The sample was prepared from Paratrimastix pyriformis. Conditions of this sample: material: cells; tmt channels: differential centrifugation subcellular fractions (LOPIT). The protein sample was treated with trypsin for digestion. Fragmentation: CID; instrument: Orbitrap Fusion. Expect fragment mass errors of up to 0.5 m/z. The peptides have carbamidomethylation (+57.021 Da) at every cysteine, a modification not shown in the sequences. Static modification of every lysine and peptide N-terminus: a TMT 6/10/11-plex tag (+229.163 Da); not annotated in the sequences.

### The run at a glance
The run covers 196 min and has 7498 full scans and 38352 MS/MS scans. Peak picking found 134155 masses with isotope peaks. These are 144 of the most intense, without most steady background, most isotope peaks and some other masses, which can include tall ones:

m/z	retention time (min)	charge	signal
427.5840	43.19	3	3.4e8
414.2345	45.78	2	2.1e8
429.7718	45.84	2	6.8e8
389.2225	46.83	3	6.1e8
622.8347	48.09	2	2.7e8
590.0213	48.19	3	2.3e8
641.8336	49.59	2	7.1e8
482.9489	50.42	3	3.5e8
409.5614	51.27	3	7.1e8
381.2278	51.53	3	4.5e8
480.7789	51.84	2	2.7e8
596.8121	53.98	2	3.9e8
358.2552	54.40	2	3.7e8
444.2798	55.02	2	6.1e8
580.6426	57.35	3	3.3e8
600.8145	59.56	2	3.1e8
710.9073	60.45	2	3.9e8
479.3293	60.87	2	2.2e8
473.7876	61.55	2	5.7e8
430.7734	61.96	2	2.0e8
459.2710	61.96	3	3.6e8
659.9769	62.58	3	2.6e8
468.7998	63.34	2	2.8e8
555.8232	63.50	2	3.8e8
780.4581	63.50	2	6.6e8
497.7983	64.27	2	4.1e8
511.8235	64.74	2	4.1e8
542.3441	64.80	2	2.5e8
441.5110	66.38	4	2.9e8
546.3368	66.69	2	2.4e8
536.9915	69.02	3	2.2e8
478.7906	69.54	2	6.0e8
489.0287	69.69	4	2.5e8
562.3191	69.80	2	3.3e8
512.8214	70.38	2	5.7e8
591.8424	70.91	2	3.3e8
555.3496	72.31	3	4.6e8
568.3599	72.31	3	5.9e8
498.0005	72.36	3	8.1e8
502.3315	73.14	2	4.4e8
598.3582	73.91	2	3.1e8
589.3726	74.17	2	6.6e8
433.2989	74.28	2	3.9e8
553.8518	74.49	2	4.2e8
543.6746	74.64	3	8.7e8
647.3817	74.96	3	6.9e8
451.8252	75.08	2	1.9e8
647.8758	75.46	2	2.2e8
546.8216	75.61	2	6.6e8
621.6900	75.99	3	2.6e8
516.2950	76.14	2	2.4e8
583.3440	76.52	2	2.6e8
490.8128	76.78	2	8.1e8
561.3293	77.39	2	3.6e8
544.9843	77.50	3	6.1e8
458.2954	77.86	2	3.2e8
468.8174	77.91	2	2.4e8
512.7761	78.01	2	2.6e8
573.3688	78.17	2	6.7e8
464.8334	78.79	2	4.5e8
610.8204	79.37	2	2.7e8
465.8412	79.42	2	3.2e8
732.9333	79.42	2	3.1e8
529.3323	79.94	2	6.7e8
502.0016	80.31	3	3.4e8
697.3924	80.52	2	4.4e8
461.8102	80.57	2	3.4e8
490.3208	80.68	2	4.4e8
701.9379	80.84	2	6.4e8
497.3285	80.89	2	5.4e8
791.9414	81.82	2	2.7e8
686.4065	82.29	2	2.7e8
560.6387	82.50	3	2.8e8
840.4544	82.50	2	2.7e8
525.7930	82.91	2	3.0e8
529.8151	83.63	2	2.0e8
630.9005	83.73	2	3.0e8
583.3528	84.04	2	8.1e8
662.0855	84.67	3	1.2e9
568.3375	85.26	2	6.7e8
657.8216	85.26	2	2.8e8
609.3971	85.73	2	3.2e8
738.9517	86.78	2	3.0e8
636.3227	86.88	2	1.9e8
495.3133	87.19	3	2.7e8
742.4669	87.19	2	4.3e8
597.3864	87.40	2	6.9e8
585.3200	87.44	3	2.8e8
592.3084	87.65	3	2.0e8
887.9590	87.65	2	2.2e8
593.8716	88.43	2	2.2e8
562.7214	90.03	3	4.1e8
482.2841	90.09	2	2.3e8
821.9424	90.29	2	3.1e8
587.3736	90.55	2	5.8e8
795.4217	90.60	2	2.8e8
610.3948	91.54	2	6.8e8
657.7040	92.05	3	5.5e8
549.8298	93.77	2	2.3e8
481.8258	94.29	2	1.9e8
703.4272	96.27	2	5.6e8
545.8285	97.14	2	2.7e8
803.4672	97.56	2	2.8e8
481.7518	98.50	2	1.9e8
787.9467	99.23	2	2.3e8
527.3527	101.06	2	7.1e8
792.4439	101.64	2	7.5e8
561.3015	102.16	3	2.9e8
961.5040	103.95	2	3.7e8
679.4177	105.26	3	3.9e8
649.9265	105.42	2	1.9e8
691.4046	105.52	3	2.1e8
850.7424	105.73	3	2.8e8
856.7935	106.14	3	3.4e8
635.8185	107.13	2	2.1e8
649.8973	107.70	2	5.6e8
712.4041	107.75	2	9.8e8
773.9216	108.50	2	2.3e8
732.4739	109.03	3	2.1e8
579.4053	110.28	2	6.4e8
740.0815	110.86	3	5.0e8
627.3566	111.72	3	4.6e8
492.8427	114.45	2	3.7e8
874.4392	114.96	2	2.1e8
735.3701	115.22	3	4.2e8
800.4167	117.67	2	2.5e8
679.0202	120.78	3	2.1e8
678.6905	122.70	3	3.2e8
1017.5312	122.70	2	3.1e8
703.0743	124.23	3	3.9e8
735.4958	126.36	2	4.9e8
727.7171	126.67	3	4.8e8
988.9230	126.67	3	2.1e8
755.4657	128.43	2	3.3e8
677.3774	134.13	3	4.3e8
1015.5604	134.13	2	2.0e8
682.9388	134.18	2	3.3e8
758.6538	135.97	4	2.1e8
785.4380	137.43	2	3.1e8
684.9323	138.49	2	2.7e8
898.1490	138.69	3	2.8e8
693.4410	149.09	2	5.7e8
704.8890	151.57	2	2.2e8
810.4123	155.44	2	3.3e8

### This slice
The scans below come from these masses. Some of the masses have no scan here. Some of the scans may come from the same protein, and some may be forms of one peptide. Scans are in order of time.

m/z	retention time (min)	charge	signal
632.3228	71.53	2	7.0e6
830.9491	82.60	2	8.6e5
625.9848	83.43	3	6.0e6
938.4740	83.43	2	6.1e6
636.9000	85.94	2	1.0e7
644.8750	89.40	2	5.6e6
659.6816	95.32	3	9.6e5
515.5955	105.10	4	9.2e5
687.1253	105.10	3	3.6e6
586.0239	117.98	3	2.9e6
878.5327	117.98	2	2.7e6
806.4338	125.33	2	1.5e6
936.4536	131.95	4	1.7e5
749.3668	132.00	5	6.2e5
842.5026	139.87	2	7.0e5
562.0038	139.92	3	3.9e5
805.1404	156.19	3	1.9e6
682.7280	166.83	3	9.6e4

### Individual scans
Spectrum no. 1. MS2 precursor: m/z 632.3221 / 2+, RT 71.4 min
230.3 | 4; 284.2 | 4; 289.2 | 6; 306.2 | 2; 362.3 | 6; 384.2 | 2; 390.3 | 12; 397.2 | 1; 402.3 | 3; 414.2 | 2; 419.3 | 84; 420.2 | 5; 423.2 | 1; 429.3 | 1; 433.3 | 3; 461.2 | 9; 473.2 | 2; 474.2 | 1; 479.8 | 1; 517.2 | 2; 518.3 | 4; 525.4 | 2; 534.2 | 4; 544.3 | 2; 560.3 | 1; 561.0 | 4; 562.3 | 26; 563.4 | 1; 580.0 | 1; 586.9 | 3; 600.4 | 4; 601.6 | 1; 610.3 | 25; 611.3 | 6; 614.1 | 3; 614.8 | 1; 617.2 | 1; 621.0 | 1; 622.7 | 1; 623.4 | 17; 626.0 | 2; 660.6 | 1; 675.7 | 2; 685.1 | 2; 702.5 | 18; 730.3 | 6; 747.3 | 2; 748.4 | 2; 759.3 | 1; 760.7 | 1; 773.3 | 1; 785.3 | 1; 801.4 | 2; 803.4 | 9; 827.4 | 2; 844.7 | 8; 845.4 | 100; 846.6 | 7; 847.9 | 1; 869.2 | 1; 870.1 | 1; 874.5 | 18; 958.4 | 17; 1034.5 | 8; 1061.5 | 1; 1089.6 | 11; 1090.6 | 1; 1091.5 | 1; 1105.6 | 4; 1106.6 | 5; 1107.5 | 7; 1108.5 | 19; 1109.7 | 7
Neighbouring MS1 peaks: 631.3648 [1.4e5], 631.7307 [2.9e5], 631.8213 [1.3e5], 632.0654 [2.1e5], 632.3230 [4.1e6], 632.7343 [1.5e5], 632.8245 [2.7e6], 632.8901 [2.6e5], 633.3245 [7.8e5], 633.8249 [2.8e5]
Matched peaks:
* 419.3 = y3
* 702.5 = y6
* 803.4 = y7
* 874.5 = y8
* 390.3 = b1
* 461.2 = b2
* 562.3 = b3
* 730.3 = b5
* 845.4 = b6
* 958.4 = b7
* 1089.6 = b8
* 289.2 = y2-NH3
* 517.2 = y4-NH3
* 544.3 = b3-H2O
* 827.4 = b6-H2O
* 362.3 = a1
* 433.3 = a2
* 623.4 = precursor-H2O(2+)
* 420.2 = y3 isotope
* 563.4 = b3 isotope
* 1090.6 = b8 isotope
Peptide: CATPADIMR
Est. probability: 0.99
Protein: phosphoglucomutase (alpha-D-glucose-1,6-bisphosphate-dependent) (PAPYR_7324, A0ABQ8UIK5)

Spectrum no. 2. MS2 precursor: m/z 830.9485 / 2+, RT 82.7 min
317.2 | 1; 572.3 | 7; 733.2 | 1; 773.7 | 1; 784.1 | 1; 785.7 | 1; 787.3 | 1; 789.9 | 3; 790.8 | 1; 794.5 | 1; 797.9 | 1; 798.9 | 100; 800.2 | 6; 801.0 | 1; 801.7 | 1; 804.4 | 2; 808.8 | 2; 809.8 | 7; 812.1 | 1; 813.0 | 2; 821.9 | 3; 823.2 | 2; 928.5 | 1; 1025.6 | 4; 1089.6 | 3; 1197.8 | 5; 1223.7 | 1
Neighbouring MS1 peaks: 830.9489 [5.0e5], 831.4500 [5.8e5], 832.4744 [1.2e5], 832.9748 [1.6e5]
Matched peaks:
* 572.3 = y5
* 800.2 = y7
* 1197.8 = y12
* 1089.6 = b9
* 821.9 = precursor-H2O(2+)
Peptide: SM[Oxidation]PTAGALDVVAQR
Est. probability: 0.90
Protein: phosphoglucomutase (alpha-D-glucose-1,6-bisphosphate-dependent) (PAPYR_7324, A0ABQ8UIK5)

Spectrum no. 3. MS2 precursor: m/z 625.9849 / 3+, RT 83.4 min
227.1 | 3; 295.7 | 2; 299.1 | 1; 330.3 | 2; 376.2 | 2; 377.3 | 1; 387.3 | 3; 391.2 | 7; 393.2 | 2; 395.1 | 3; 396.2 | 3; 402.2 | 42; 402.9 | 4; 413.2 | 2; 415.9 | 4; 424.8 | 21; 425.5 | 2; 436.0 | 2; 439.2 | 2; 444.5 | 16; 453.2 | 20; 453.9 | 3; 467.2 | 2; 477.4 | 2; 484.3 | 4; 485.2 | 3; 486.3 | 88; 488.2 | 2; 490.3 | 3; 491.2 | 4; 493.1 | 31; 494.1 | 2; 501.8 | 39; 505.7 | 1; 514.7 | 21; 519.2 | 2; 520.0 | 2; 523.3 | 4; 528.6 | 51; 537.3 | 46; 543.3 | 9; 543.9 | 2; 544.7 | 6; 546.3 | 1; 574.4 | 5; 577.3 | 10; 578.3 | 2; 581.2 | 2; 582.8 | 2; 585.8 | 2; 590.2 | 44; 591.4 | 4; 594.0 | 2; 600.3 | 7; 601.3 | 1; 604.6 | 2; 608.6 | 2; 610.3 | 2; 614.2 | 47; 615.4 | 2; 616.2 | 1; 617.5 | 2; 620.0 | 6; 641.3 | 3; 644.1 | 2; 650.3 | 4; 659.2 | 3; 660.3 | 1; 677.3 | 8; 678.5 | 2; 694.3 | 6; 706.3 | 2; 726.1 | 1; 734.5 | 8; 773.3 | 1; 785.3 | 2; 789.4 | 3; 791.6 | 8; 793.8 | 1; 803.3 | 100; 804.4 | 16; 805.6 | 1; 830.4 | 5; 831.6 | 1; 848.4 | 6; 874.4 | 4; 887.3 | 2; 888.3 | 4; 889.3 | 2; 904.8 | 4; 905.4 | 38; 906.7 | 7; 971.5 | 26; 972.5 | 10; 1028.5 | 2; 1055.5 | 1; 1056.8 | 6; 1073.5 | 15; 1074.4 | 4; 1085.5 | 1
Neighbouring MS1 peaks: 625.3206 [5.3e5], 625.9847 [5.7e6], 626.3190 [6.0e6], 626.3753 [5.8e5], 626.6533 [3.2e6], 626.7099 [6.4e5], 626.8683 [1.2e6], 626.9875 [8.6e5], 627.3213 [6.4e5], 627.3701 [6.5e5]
Matched peaks:
* 391.2 = y3
* 490.3 = y4
* 577.3 = y5
* 803.3 = y7
* 402.2 = y7(2+)
* 874.4 = y8
* 971.5 = y9
* 486.3 = y9(2+)
* 514.7 = y10(2+)
* 543.3 = y11(2+)
* 600.3 = y12(2+)
* 491.2 = b2
* 590.2 = b3
* 677.3 = b4
* 848.4 = b6
* 424.8 = b6(2+)
* 905.4 = b7
* 453.2 = b7(2+)
* 501.8 = b8(2+)
* 1073.5 = b9
* 537.3 = b9(2+)
* 650.3 = b11(2+)
* 830.4 = b6-H2O
* 578.3 = y5 isotope
* 591.4 = b3 isotope
* 804.4 = y7 isotope
* 831.6 = b6-H2O isotope
* 972.5 = y9 isotope
* 1074.4 = b9 isotope
Peptide: FNVSNGGPAPESVTDR
Est. probability: 0.99
Protein: phosphoglucomutase (alpha-D-glucose-1,6-bisphosphate-dependent) (PAPYR_7324, A0ABQ8UIK5)

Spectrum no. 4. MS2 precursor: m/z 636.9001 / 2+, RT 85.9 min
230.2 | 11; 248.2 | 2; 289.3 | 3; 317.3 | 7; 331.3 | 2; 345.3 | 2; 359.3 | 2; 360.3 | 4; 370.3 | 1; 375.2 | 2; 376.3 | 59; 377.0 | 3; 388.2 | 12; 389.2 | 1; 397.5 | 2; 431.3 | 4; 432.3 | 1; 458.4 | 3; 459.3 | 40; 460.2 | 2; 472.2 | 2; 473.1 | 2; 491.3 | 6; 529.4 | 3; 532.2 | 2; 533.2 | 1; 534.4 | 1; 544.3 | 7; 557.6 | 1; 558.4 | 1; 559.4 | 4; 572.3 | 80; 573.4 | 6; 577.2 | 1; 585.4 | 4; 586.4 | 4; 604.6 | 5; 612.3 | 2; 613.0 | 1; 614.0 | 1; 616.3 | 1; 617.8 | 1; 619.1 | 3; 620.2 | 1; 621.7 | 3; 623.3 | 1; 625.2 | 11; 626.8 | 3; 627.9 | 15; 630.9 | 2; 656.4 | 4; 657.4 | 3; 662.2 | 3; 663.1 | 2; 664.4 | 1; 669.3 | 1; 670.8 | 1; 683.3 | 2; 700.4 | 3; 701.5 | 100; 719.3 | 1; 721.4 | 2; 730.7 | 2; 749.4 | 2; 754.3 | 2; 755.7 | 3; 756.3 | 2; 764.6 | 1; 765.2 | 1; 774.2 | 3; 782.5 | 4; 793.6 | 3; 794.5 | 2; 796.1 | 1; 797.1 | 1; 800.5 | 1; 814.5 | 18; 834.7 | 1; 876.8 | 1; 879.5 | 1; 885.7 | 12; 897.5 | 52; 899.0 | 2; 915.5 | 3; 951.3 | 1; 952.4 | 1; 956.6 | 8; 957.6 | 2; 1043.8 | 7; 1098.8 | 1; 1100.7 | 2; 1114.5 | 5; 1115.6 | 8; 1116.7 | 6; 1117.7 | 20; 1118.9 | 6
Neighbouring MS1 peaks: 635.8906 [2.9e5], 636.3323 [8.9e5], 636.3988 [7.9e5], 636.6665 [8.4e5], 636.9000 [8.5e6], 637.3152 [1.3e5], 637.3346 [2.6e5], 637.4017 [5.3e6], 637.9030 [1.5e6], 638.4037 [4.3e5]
Matched peaks:
* 376.3 = y1
* 491.3 = y2
* 701.5 = y4
* 814.5 = y5
* 885.7 = y6
* 956.6 = y7
* 317.3 = b1
* 388.2 = b2
* 459.3 = b3
* 572.3 = b4
* 782.5 = b6
* 897.5 = b7
* 586.4 = y3-H2O
* 289.3 = a1
* 360.3 = a2
* 431.3 = a3
* 627.9 = precursor-H2O(2+)
* 389.2 = b2 isotope
* 460.2 = b3 isotope
* 573.4 = b4 isotope
* 957.6 = y7 isotope
Peptide: SAALPLDK
Est. probability: 0.99
Protein: phosphoglucomutase (alpha-D-glucose-1,6-bisphosphate-dependent) (PAPYR_7324, A0ABQ8UIK5)

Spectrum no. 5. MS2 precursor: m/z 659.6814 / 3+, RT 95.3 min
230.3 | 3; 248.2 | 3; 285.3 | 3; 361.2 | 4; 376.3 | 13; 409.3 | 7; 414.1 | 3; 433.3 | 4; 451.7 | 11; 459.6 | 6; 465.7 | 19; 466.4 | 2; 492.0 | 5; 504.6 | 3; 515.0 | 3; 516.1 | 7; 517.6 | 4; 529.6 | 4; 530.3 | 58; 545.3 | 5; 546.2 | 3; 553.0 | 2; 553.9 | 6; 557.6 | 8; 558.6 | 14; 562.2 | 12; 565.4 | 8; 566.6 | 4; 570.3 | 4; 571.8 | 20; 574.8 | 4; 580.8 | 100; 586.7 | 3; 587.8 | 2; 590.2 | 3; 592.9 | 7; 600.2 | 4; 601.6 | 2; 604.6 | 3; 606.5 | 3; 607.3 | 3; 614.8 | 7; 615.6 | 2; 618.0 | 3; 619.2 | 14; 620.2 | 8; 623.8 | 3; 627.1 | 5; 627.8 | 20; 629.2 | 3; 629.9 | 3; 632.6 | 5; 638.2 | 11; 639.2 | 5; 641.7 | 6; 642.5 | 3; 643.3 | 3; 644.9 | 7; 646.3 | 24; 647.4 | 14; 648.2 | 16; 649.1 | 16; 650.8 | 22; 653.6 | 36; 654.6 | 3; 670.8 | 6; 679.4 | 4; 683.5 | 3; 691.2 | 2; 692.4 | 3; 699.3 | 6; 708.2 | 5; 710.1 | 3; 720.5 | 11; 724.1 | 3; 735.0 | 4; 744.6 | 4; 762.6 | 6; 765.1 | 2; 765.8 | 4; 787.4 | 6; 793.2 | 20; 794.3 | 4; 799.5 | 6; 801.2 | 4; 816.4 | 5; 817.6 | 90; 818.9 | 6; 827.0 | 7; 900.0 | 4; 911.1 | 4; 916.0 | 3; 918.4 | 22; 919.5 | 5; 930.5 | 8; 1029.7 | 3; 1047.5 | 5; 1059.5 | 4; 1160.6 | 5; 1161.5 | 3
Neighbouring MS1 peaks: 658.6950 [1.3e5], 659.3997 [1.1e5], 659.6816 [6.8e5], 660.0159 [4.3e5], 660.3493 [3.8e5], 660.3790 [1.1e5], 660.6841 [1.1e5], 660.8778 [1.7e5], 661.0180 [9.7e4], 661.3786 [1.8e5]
Matched peaks:
* 376.3 = y1
* 562.2 = y2
* 619.2 = y3
* 720.5 = y4
* 817.6 = y5
* 918.4 = y6
* 1047.5 = y7
* 361.2 = b1
* 646.3 = b4
* 930.5 = b6
* 465.7 = b6(2+)
* 1059.5 = b7
* 530.3 = b7(2+)
* 1160.6 = b8
* 580.8 = b8(2+)
* 571.8 = b8-H2O(2+)
* 793.2 = b5 or b12-NH3(2+)
* 653.6 = precursor-H2O(3+)
* 620.2 = y3 isotope
* 919.5 = y6 isotope
* 1161.5 = b8 isotope
Peptide: MGVEFHETPTGWK
Est. probability: 0.99
Protein: phosphoglucomutase (alpha-D-glucose-1,6-bisphosphate-dependent) (PAPYR_7324, A0ABQ8UIK5)

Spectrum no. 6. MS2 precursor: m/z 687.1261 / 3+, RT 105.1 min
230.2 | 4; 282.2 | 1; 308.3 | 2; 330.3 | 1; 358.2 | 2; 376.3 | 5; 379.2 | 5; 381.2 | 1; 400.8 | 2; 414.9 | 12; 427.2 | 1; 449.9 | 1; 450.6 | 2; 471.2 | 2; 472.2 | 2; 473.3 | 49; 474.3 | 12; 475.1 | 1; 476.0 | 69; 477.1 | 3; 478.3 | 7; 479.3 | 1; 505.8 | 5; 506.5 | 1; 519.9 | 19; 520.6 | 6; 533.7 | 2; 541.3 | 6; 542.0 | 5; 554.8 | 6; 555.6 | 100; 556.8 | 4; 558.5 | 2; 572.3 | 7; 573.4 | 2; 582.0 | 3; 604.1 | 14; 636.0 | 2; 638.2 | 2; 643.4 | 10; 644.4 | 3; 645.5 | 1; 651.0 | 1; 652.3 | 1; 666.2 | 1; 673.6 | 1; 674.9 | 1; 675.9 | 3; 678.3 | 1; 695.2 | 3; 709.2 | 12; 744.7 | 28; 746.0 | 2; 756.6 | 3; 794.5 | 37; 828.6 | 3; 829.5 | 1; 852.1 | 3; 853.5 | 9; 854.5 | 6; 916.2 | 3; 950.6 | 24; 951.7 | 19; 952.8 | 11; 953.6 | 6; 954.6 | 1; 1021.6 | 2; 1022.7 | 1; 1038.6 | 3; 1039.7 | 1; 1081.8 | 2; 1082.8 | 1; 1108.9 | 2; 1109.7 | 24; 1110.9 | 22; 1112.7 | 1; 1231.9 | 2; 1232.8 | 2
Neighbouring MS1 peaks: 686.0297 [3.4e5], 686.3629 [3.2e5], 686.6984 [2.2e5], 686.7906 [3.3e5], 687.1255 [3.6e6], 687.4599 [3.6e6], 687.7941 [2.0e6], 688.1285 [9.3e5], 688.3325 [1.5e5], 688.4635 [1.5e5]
Matched peaks:
* 376.3 = y1
* 473.3 = y2
* 572.3 = y3
* 643.4 = y4
* 756.6 = y5
* 853.5 = y6
* 950.6 = y7
* 476.0 = y7(2+)
* 852.1 = y12(2+)
* 471.2 = b2
* 828.6 = b3
* 414.9 = b3(2+)
* 1038.6 = b5
* 519.9 = b5(2+)
* 1109.7 = b6
* 555.6 = b6(2+)
* 604.1 = b7(2+)
* 709.2 = b9(2+)
* 744.7 = b10(2+)
* 794.5 = b11(2+)
* 474.3 = y2 isotope
* 573.4 = y3 isotope
* 644.4 = y4 isotope
* 829.5 = b3 isotope
* 854.5 = y6 isotope
* 1039.7 = b5 isotope
Peptide: QIKPLAPPIAVPK
Est. probability: 0.99
Protein: U4/U6 small nuclear ribonucleoprotein Prp31 (PAPYR_12035, A0ABQ8U6K0)

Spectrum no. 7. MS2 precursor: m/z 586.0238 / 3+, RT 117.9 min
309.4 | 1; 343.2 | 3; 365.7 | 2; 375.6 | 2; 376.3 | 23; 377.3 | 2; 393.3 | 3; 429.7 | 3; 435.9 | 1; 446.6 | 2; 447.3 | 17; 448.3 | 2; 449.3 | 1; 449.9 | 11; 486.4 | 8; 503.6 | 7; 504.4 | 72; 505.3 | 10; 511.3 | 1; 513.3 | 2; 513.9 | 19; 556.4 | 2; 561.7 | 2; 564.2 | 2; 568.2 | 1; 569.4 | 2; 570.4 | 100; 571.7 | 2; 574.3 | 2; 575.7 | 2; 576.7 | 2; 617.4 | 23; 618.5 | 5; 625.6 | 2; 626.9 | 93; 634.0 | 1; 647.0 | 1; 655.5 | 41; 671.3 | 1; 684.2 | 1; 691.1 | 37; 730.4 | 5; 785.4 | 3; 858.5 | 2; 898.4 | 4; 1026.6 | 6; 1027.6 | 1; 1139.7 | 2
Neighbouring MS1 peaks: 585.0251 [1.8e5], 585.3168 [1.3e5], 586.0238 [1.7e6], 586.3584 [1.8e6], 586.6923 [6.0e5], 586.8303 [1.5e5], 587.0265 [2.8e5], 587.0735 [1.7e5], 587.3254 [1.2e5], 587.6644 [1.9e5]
Matched peaks:
* 376.3 = y1
* 447.3 = y2
* 504.4 = y3
* 617.4 = y4
* 730.4 = y5
* 365.7 = y5(2+)
* 429.7 = y6(2+)
* 343.2 = b1
* 511.3 = b3
* 785.4 = b5
* 898.4 = b6
* 449.9 = b6(2+)
* 1026.6 = b7
* 513.9 = b7(2+)
* 1139.7 = b8
* 570.4 = b8(2+)
* 626.9 = b9(2+)
* 655.5 = b10(2+)
* 691.1 = b11(2+)
* 486.4 = y7(2+) or y3-H2O
* 377.3 = y1 isotope
* 448.3 = y2 isotope
* 505.3 = y3 isotope
* 618.5 = y4 isotope
* 1027.6 = b7 isotope
Peptide: IPACNLQILGAK
Est. probability: 0.99
Protein: U4/U6 small nuclear ribonucleoprotein Prp31 (PAPYR_12035, A0ABQ8U6K0)

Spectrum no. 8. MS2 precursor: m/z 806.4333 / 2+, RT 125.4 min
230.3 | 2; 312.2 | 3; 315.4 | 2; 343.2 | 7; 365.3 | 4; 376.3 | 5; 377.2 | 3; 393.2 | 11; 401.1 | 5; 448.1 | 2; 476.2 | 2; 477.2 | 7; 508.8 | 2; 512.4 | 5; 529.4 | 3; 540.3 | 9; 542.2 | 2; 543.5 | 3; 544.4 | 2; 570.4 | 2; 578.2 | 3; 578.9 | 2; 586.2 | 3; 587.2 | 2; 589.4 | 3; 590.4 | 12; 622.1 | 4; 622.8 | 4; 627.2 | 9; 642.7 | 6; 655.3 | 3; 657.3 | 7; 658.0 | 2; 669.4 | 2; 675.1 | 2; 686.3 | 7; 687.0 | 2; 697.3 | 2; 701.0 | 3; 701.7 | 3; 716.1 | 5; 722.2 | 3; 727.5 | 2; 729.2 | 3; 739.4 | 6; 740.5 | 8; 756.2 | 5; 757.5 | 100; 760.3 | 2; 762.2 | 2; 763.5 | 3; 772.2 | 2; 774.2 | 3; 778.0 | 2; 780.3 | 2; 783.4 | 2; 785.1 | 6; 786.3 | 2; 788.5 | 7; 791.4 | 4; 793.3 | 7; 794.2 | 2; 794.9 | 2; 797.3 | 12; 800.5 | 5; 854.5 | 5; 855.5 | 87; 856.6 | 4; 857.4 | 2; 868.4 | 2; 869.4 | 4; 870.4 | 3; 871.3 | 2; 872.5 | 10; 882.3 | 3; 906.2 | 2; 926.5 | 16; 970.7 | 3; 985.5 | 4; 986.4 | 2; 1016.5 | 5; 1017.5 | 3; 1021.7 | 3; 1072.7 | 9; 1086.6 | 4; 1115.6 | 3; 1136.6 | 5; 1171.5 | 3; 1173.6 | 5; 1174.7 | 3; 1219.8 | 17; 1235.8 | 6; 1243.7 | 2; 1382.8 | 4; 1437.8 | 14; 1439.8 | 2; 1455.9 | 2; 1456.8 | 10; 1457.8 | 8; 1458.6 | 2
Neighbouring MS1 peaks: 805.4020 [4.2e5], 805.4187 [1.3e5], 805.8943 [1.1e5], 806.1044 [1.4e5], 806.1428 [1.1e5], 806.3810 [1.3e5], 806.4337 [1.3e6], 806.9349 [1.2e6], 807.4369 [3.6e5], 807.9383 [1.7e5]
Matched peaks:
* 476.2 = y4
* 589.4 = y5
* 686.3 = y6
* 757.5 = y7
* 872.5 = y8
* 985.5 = y9
* 1072.7 = y10
* 1219.8 = y11
* 393.2 = b1
* 540.3 = b2
* 627.2 = b3
* 740.5 = b4
* 855.5 = b5
* 926.5 = b6
* 1136.6 = b8
* 1235.8 = b9
* 1437.8 = b11
* 739.4 = y7-H2O
* 854.5 = y8-H2O
* 365.3 = a1
* 512.4 = a2
* 797.3 = precursor-H2O(2+)
* 856.6 = b5 isotope
* 986.4 = y9 isotope
Peptide: YFSLDAPLVSDR
Est. probability: 0.99
Protein: U4/U6 small nuclear ribonucleoprotein Prp31 (PAPYR_12035, A0ABQ8U6K0)

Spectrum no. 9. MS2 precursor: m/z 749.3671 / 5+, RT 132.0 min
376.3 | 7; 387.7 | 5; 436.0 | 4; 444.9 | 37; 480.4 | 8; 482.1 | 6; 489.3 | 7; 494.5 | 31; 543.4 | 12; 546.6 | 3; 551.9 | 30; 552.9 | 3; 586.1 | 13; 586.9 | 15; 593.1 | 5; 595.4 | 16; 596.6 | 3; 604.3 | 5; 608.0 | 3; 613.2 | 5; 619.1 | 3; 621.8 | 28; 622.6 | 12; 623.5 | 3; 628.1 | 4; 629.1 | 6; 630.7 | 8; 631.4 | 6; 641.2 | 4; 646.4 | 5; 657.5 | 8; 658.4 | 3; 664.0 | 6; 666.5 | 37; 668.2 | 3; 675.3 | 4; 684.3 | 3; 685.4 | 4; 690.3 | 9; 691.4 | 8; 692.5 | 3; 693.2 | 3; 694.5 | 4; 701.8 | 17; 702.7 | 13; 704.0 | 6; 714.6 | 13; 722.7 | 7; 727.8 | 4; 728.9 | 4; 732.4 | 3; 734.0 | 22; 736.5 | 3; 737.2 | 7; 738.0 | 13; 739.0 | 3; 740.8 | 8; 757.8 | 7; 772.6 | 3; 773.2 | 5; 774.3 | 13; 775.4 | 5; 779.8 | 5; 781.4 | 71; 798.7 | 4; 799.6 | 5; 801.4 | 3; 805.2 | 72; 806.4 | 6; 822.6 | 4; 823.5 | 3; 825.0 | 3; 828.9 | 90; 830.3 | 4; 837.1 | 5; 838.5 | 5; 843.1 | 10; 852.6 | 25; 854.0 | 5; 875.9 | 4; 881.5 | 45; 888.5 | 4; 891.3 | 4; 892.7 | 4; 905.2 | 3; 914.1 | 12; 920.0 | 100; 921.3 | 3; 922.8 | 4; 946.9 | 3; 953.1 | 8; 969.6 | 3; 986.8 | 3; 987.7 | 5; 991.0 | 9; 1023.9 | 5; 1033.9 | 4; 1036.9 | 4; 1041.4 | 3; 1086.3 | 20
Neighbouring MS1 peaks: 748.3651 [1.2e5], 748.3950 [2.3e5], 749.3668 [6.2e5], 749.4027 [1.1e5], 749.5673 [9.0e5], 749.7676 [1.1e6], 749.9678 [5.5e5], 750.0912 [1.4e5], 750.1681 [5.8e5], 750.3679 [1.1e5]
Matched peaks:
* 376.3 = y1
* 489.3 = y2
* 604.3 = y3
* 675.3 = y4
* 543.4 = y8(2+)
* 714.6 = y12(2+)
* 690.3 = y17(3+)
* 734.0 = y18(3+)
* 781.4 = y20(3+)
* 805.2 = y21(3+)
* 828.9 = y22(3+)
* 881.5 = y24(3+)
* 774.3 = b4
* 888.5 = b5
* 444.9 = b5(2+)
* 494.5 = b6(2+)
* 551.9 = b7(2+)
* 595.4 = b8(2+)
* 666.5 = b10(2+)
* 701.8 = b11(2+)
* 775.4 = b4 isotope
Peptide: HDYENVDSAAAAAMMQHLMTAAVGHSEADLK
Est. probability: 0.99
Protein: phosphoglucomutase (alpha-D-glucose-1,6-bisphosphate-dependent) (PAPYR_7324, A0ABQ8UIK5)

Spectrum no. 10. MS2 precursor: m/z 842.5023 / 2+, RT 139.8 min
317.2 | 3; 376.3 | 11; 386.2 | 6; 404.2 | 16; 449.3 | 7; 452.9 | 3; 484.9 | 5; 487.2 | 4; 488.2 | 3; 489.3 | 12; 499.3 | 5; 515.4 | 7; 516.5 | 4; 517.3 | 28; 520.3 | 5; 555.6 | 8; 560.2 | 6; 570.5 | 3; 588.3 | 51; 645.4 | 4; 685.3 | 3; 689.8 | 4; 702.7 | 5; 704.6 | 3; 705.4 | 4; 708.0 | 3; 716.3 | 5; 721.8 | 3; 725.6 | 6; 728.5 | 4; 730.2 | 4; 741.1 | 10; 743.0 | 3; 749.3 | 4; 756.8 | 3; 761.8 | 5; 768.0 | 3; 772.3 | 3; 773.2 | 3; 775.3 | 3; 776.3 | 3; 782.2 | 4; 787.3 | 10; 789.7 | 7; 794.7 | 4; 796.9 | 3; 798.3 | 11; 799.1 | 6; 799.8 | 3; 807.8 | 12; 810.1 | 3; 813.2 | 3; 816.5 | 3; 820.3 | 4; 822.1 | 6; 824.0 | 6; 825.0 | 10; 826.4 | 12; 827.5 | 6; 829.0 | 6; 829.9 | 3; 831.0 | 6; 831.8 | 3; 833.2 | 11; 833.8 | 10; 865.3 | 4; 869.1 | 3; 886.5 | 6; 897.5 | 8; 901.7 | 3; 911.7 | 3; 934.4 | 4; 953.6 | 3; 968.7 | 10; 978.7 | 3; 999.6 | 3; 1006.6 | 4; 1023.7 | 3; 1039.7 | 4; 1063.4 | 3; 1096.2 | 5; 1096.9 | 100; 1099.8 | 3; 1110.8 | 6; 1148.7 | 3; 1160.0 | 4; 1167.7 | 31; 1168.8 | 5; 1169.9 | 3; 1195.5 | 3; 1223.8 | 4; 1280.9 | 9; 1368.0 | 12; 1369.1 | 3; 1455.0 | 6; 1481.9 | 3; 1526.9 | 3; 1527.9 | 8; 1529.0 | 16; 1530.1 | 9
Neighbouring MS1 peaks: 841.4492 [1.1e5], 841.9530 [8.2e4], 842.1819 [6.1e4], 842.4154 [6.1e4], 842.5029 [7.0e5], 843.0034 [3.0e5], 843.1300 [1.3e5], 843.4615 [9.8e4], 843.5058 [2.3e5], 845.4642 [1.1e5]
Matched peaks:
* 645.4 = y6
* 787.3 = y8
* 886.5 = y9
* 999.6 = y10
* 1096.9 = y11
* 1167.7 = y12
* 1280.9 = y13
* 1368.0 = y14
* 317.2 = b1
* 404.2 = b2
* 517.3 = b3
* 588.3 = b4
* 685.3 = b5
* 798.3 = b6
* 897.5 = b7
* 968.7 = b8
* 1039.7 = b9
* 1110.8 = b10
* 1223.8 = b11
* 386.2 = b2-H2O
* 499.3 = b3-H2O
* 376.3 = a2
* 489.3 = a3
* 833.2 = precursor-H2O(2+)
* 1168.8 = y12 isotope
* 1369.1 = y14 isotope
Peptide: SSLAPIVAAALNATR
Est. probability: 0.99
Protein: phosphoglucomutase (alpha-D-glucose-1,6-bisphosphate-dependent) (PAPYR_7324, A0ABQ8UIK5)

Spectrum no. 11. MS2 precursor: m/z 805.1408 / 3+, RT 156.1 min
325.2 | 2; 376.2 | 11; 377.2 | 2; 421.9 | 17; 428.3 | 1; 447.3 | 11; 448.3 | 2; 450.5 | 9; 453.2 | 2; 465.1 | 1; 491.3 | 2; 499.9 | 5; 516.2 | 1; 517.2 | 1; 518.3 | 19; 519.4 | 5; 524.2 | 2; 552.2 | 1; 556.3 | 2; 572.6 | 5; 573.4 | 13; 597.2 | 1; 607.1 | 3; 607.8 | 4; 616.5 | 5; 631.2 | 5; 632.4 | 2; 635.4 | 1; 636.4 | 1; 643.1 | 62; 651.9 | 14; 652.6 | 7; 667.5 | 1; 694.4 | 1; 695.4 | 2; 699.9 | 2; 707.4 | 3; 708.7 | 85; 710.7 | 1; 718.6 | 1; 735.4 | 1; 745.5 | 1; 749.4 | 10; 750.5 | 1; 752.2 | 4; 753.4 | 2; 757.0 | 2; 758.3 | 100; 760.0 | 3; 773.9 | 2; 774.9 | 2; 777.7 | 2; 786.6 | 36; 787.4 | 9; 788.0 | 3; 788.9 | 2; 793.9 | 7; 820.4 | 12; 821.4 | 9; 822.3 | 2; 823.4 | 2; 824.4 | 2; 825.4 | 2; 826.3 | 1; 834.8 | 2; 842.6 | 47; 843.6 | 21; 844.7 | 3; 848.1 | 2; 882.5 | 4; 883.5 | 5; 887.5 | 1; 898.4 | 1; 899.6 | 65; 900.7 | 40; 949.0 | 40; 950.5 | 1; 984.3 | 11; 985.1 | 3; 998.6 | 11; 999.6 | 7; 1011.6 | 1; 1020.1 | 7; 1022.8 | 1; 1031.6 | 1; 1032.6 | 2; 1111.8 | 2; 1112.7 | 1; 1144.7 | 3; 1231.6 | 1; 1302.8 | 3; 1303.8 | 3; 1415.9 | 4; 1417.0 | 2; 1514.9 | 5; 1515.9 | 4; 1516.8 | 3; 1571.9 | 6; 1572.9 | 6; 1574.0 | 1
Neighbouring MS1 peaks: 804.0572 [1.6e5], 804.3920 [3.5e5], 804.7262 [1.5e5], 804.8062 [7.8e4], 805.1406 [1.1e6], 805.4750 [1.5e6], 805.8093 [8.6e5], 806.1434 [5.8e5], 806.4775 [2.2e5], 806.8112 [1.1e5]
Matched peaks:
* 376.2 = y1
* 447.3 = y2
* 518.3 = y3
* 842.6 = y6
* 421.9 = y6(2+)
* 899.6 = y7
* 450.5 = y7(2+)
* 998.6 = y8
* 499.9 = y8(2+)
* 1111.8 = y9
* 749.4 = b4
* 820.4 = b5
* 1144.7 = b8
* 616.5 = b9(2+)
* 1302.8 = b10
* 651.9 = b10(2+)
* 708.7 = b11(2+)
* 1514.9 = b12
* 758.3 = b12(2+)
* 1571.9 = b13
* 786.6 = b13(2+)
* 949.0 = b16(2+)
* 984.3 = b17(2+)
* 825.4 = y6-NH3
* 882.5 = y7-NH3
* 643.1 = b10-H2O(2+)
* 377.2 = y1 isotope
* 448.3 = y2 isotope
* 519.4 = y3 isotope
* 750.5 = b4 isotope
* 826.3 = y6-NH3 isotope
* 843.6 = y6 isotope
* 900.7 = y7 isotope
* 999.6 = y8 isotope
* 1112.7 = y9 isotope
* 1303.8 = b10 isotope
* 1515.9 = b12 isotope
* 1572.9 = b13 isotope
Peptide: MQFIAPNLSALVGPNIAAK
Est. probability: 0.99
Protein: U4/U6 small nuclear ribonucleoprotein Prp31 (PAPYR_12035, A0ABQ8U6K0)

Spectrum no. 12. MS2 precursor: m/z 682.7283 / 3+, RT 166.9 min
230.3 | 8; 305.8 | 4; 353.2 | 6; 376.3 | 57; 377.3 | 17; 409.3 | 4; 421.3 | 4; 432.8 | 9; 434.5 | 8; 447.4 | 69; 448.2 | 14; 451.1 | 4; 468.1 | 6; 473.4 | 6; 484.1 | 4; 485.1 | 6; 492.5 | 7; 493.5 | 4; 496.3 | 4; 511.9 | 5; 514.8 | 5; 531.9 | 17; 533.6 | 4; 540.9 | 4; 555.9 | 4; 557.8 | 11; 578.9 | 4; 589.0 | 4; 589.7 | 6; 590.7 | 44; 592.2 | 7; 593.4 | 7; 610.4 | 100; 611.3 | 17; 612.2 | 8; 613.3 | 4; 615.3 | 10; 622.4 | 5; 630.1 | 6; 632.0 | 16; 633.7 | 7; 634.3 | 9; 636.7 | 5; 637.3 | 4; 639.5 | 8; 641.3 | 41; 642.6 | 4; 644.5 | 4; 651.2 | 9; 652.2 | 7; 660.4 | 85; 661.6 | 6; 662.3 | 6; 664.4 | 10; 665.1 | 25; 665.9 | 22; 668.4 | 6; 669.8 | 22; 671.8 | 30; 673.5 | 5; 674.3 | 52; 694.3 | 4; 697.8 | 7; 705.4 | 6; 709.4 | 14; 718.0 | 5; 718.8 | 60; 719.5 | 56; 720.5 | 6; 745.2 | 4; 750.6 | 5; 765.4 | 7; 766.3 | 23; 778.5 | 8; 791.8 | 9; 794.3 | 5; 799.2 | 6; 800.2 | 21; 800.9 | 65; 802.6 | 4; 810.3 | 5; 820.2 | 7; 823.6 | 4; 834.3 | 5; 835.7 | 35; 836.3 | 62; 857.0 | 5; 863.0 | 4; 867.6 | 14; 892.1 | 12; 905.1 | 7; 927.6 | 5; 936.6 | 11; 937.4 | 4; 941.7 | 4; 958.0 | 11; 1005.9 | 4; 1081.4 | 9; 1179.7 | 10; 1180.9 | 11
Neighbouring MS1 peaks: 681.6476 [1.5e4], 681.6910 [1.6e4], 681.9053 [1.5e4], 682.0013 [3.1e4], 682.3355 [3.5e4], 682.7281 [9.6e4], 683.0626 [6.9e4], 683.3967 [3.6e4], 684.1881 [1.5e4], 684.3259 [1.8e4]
Matched peaks:
* 376.3 = y1
* 447.4 = y2
* 610.4 = y3
* 709.4 = y4
* 766.3 = y5
* 867.6 = y6
* 555.9 = y9(2+)
* 705.4 = y12(2+)
* 835.7 = y14(2+)
* 637.3 = b3
* 823.6 = b5
* 936.6 = b6
* 1179.7 = b9
* 590.7 = b9(2+)
* 641.3 = b10(2+)
* 669.8 = b11(2+)
* 718.8 = b12(2+)
* 800.9 = b13(2+)
* 836.3 = b14(2+)
* 531.9 = b8-H2O(2+)
* 632.0 = b10-H2O(2+)
* 660.4 = b11-H2O(2+)
* 448.2 = y2 isotope
* 611.3 = y3 isotope
Peptide: FLFDALSGVTGVYAK
Est. probability: 0.99
Protein: phosphoglucomutase (alpha-D-glucose-1,6-bisphosphate-dependent) (PAPYR_7324, A0ABQ8UIK5)

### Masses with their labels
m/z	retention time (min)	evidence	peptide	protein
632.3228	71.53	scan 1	CATPADIMR	phosphoglucomutase (alpha-D-glucose-1,6-bisphosphate-dependent) (A0ABQ8UIK5)
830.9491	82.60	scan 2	SM[Oxidation]PTAGALDVVAQR	phosphoglucomutase (alpha-D-glucose-1,6-bisphosphate-dependent) (A0ABQ8UIK5)
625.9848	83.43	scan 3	FNVSNGGPAPESVTDR	phosphoglucomutase (alpha-D-glucose-1,6-bisphosphate-dependent) (A0ABQ8UIK5)
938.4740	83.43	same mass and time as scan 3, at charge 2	FNVSNGGPAPESVTDR	phosphoglucomutase (alpha-D-glucose-1,6-bisphosphate-dependent) (A0ABQ8UIK5)
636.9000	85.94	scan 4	SAALPLDK	phosphoglucomutase (alpha-D-glucose-1,6-bisphosphate-dependent) (A0ABQ8UIK5)
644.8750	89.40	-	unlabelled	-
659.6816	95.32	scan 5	MGVEFHETPTGWK	phosphoglucomutase (alpha-D-glucose-1,6-bisphosphate-dependent) (A0ABQ8UIK5)
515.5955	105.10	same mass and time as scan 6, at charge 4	QIKPLAPPIAVPK	U4/U6 small nuclear ribonucleoprotein Prp31 (A0ABQ8U6K0)
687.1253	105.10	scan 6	QIKPLAPPIAVPK	U4/U6 small nuclear ribonucleoprotein Prp31 (A0ABQ8U6K0)
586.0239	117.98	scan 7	IPACNLQILGAK	U4/U6 small nuclear ribonucleoprotein Prp31 (A0ABQ8U6K0)
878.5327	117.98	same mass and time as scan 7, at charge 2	IPACNLQILGAK	U4/U6 small nuclear ribonucleoprotein Prp31 (A0ABQ8U6K0)
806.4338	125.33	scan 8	YFSLDAPLVSDR	U4/U6 small nuclear ribonucleoprotein Prp31 (A0ABQ8U6K0)
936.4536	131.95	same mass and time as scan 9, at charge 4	HDYENVDSAAAAAMMQHLMTAAVGHSEADLK	phosphoglucomutase (alpha-D-glucose-1,6-bisphosphate-dependent) (A0ABQ8UIK5)
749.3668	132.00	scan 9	HDYENVDSAAAAAMMQHLMTAAVGHSEADLK	phosphoglucomutase (alpha-D-glucose-1,6-bisphosphate-dependent) (A0ABQ8UIK5)
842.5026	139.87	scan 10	SSLAPIVAAALNATR	phosphoglucomutase (alpha-D-glucose-1,6-bisphosphate-dependent) (A0ABQ8UIK5)
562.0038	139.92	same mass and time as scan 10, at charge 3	SSLAPIVAAALNATR	phosphoglucomutase (alpha-D-glucose-1,6-bisphosphate-dependent) (A0ABQ8UIK5)
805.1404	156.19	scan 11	MQFIAPNLSALVGPNIAAK	U4/U6 small nuclear ribonucleoprotein Prp31 (A0ABQ8U6K0)
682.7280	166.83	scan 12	FLFDALSGVTGVYAK	phosphoglucomutase (alpha-D-glucose-1,6-bisphosphate-dependent) (A0ABQ8UIK5)

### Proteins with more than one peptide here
- Scans 1, 2, 3, 4, 5, 9, 10 and 12: 8 peptides of phosphoglucomutase (alpha-D-glucose-1,6-bisphosphate-dependent) (PAPYR_7324, A0ABQ8UIK5). These scans cover residues 129-144, 212-226, 329-355, 401-417, 431-461 and 535-549 of its 563 residues.
- Scans 6, 7, 8 and 11: 4 peptides of U4/U6 small nuclear ribonucleoprotein Prp31 (PAPYR_12035, A0ABQ8U6K0). These scans cover residues 1-19, 77-88, 172-184 and 301-312 of its 334 residues.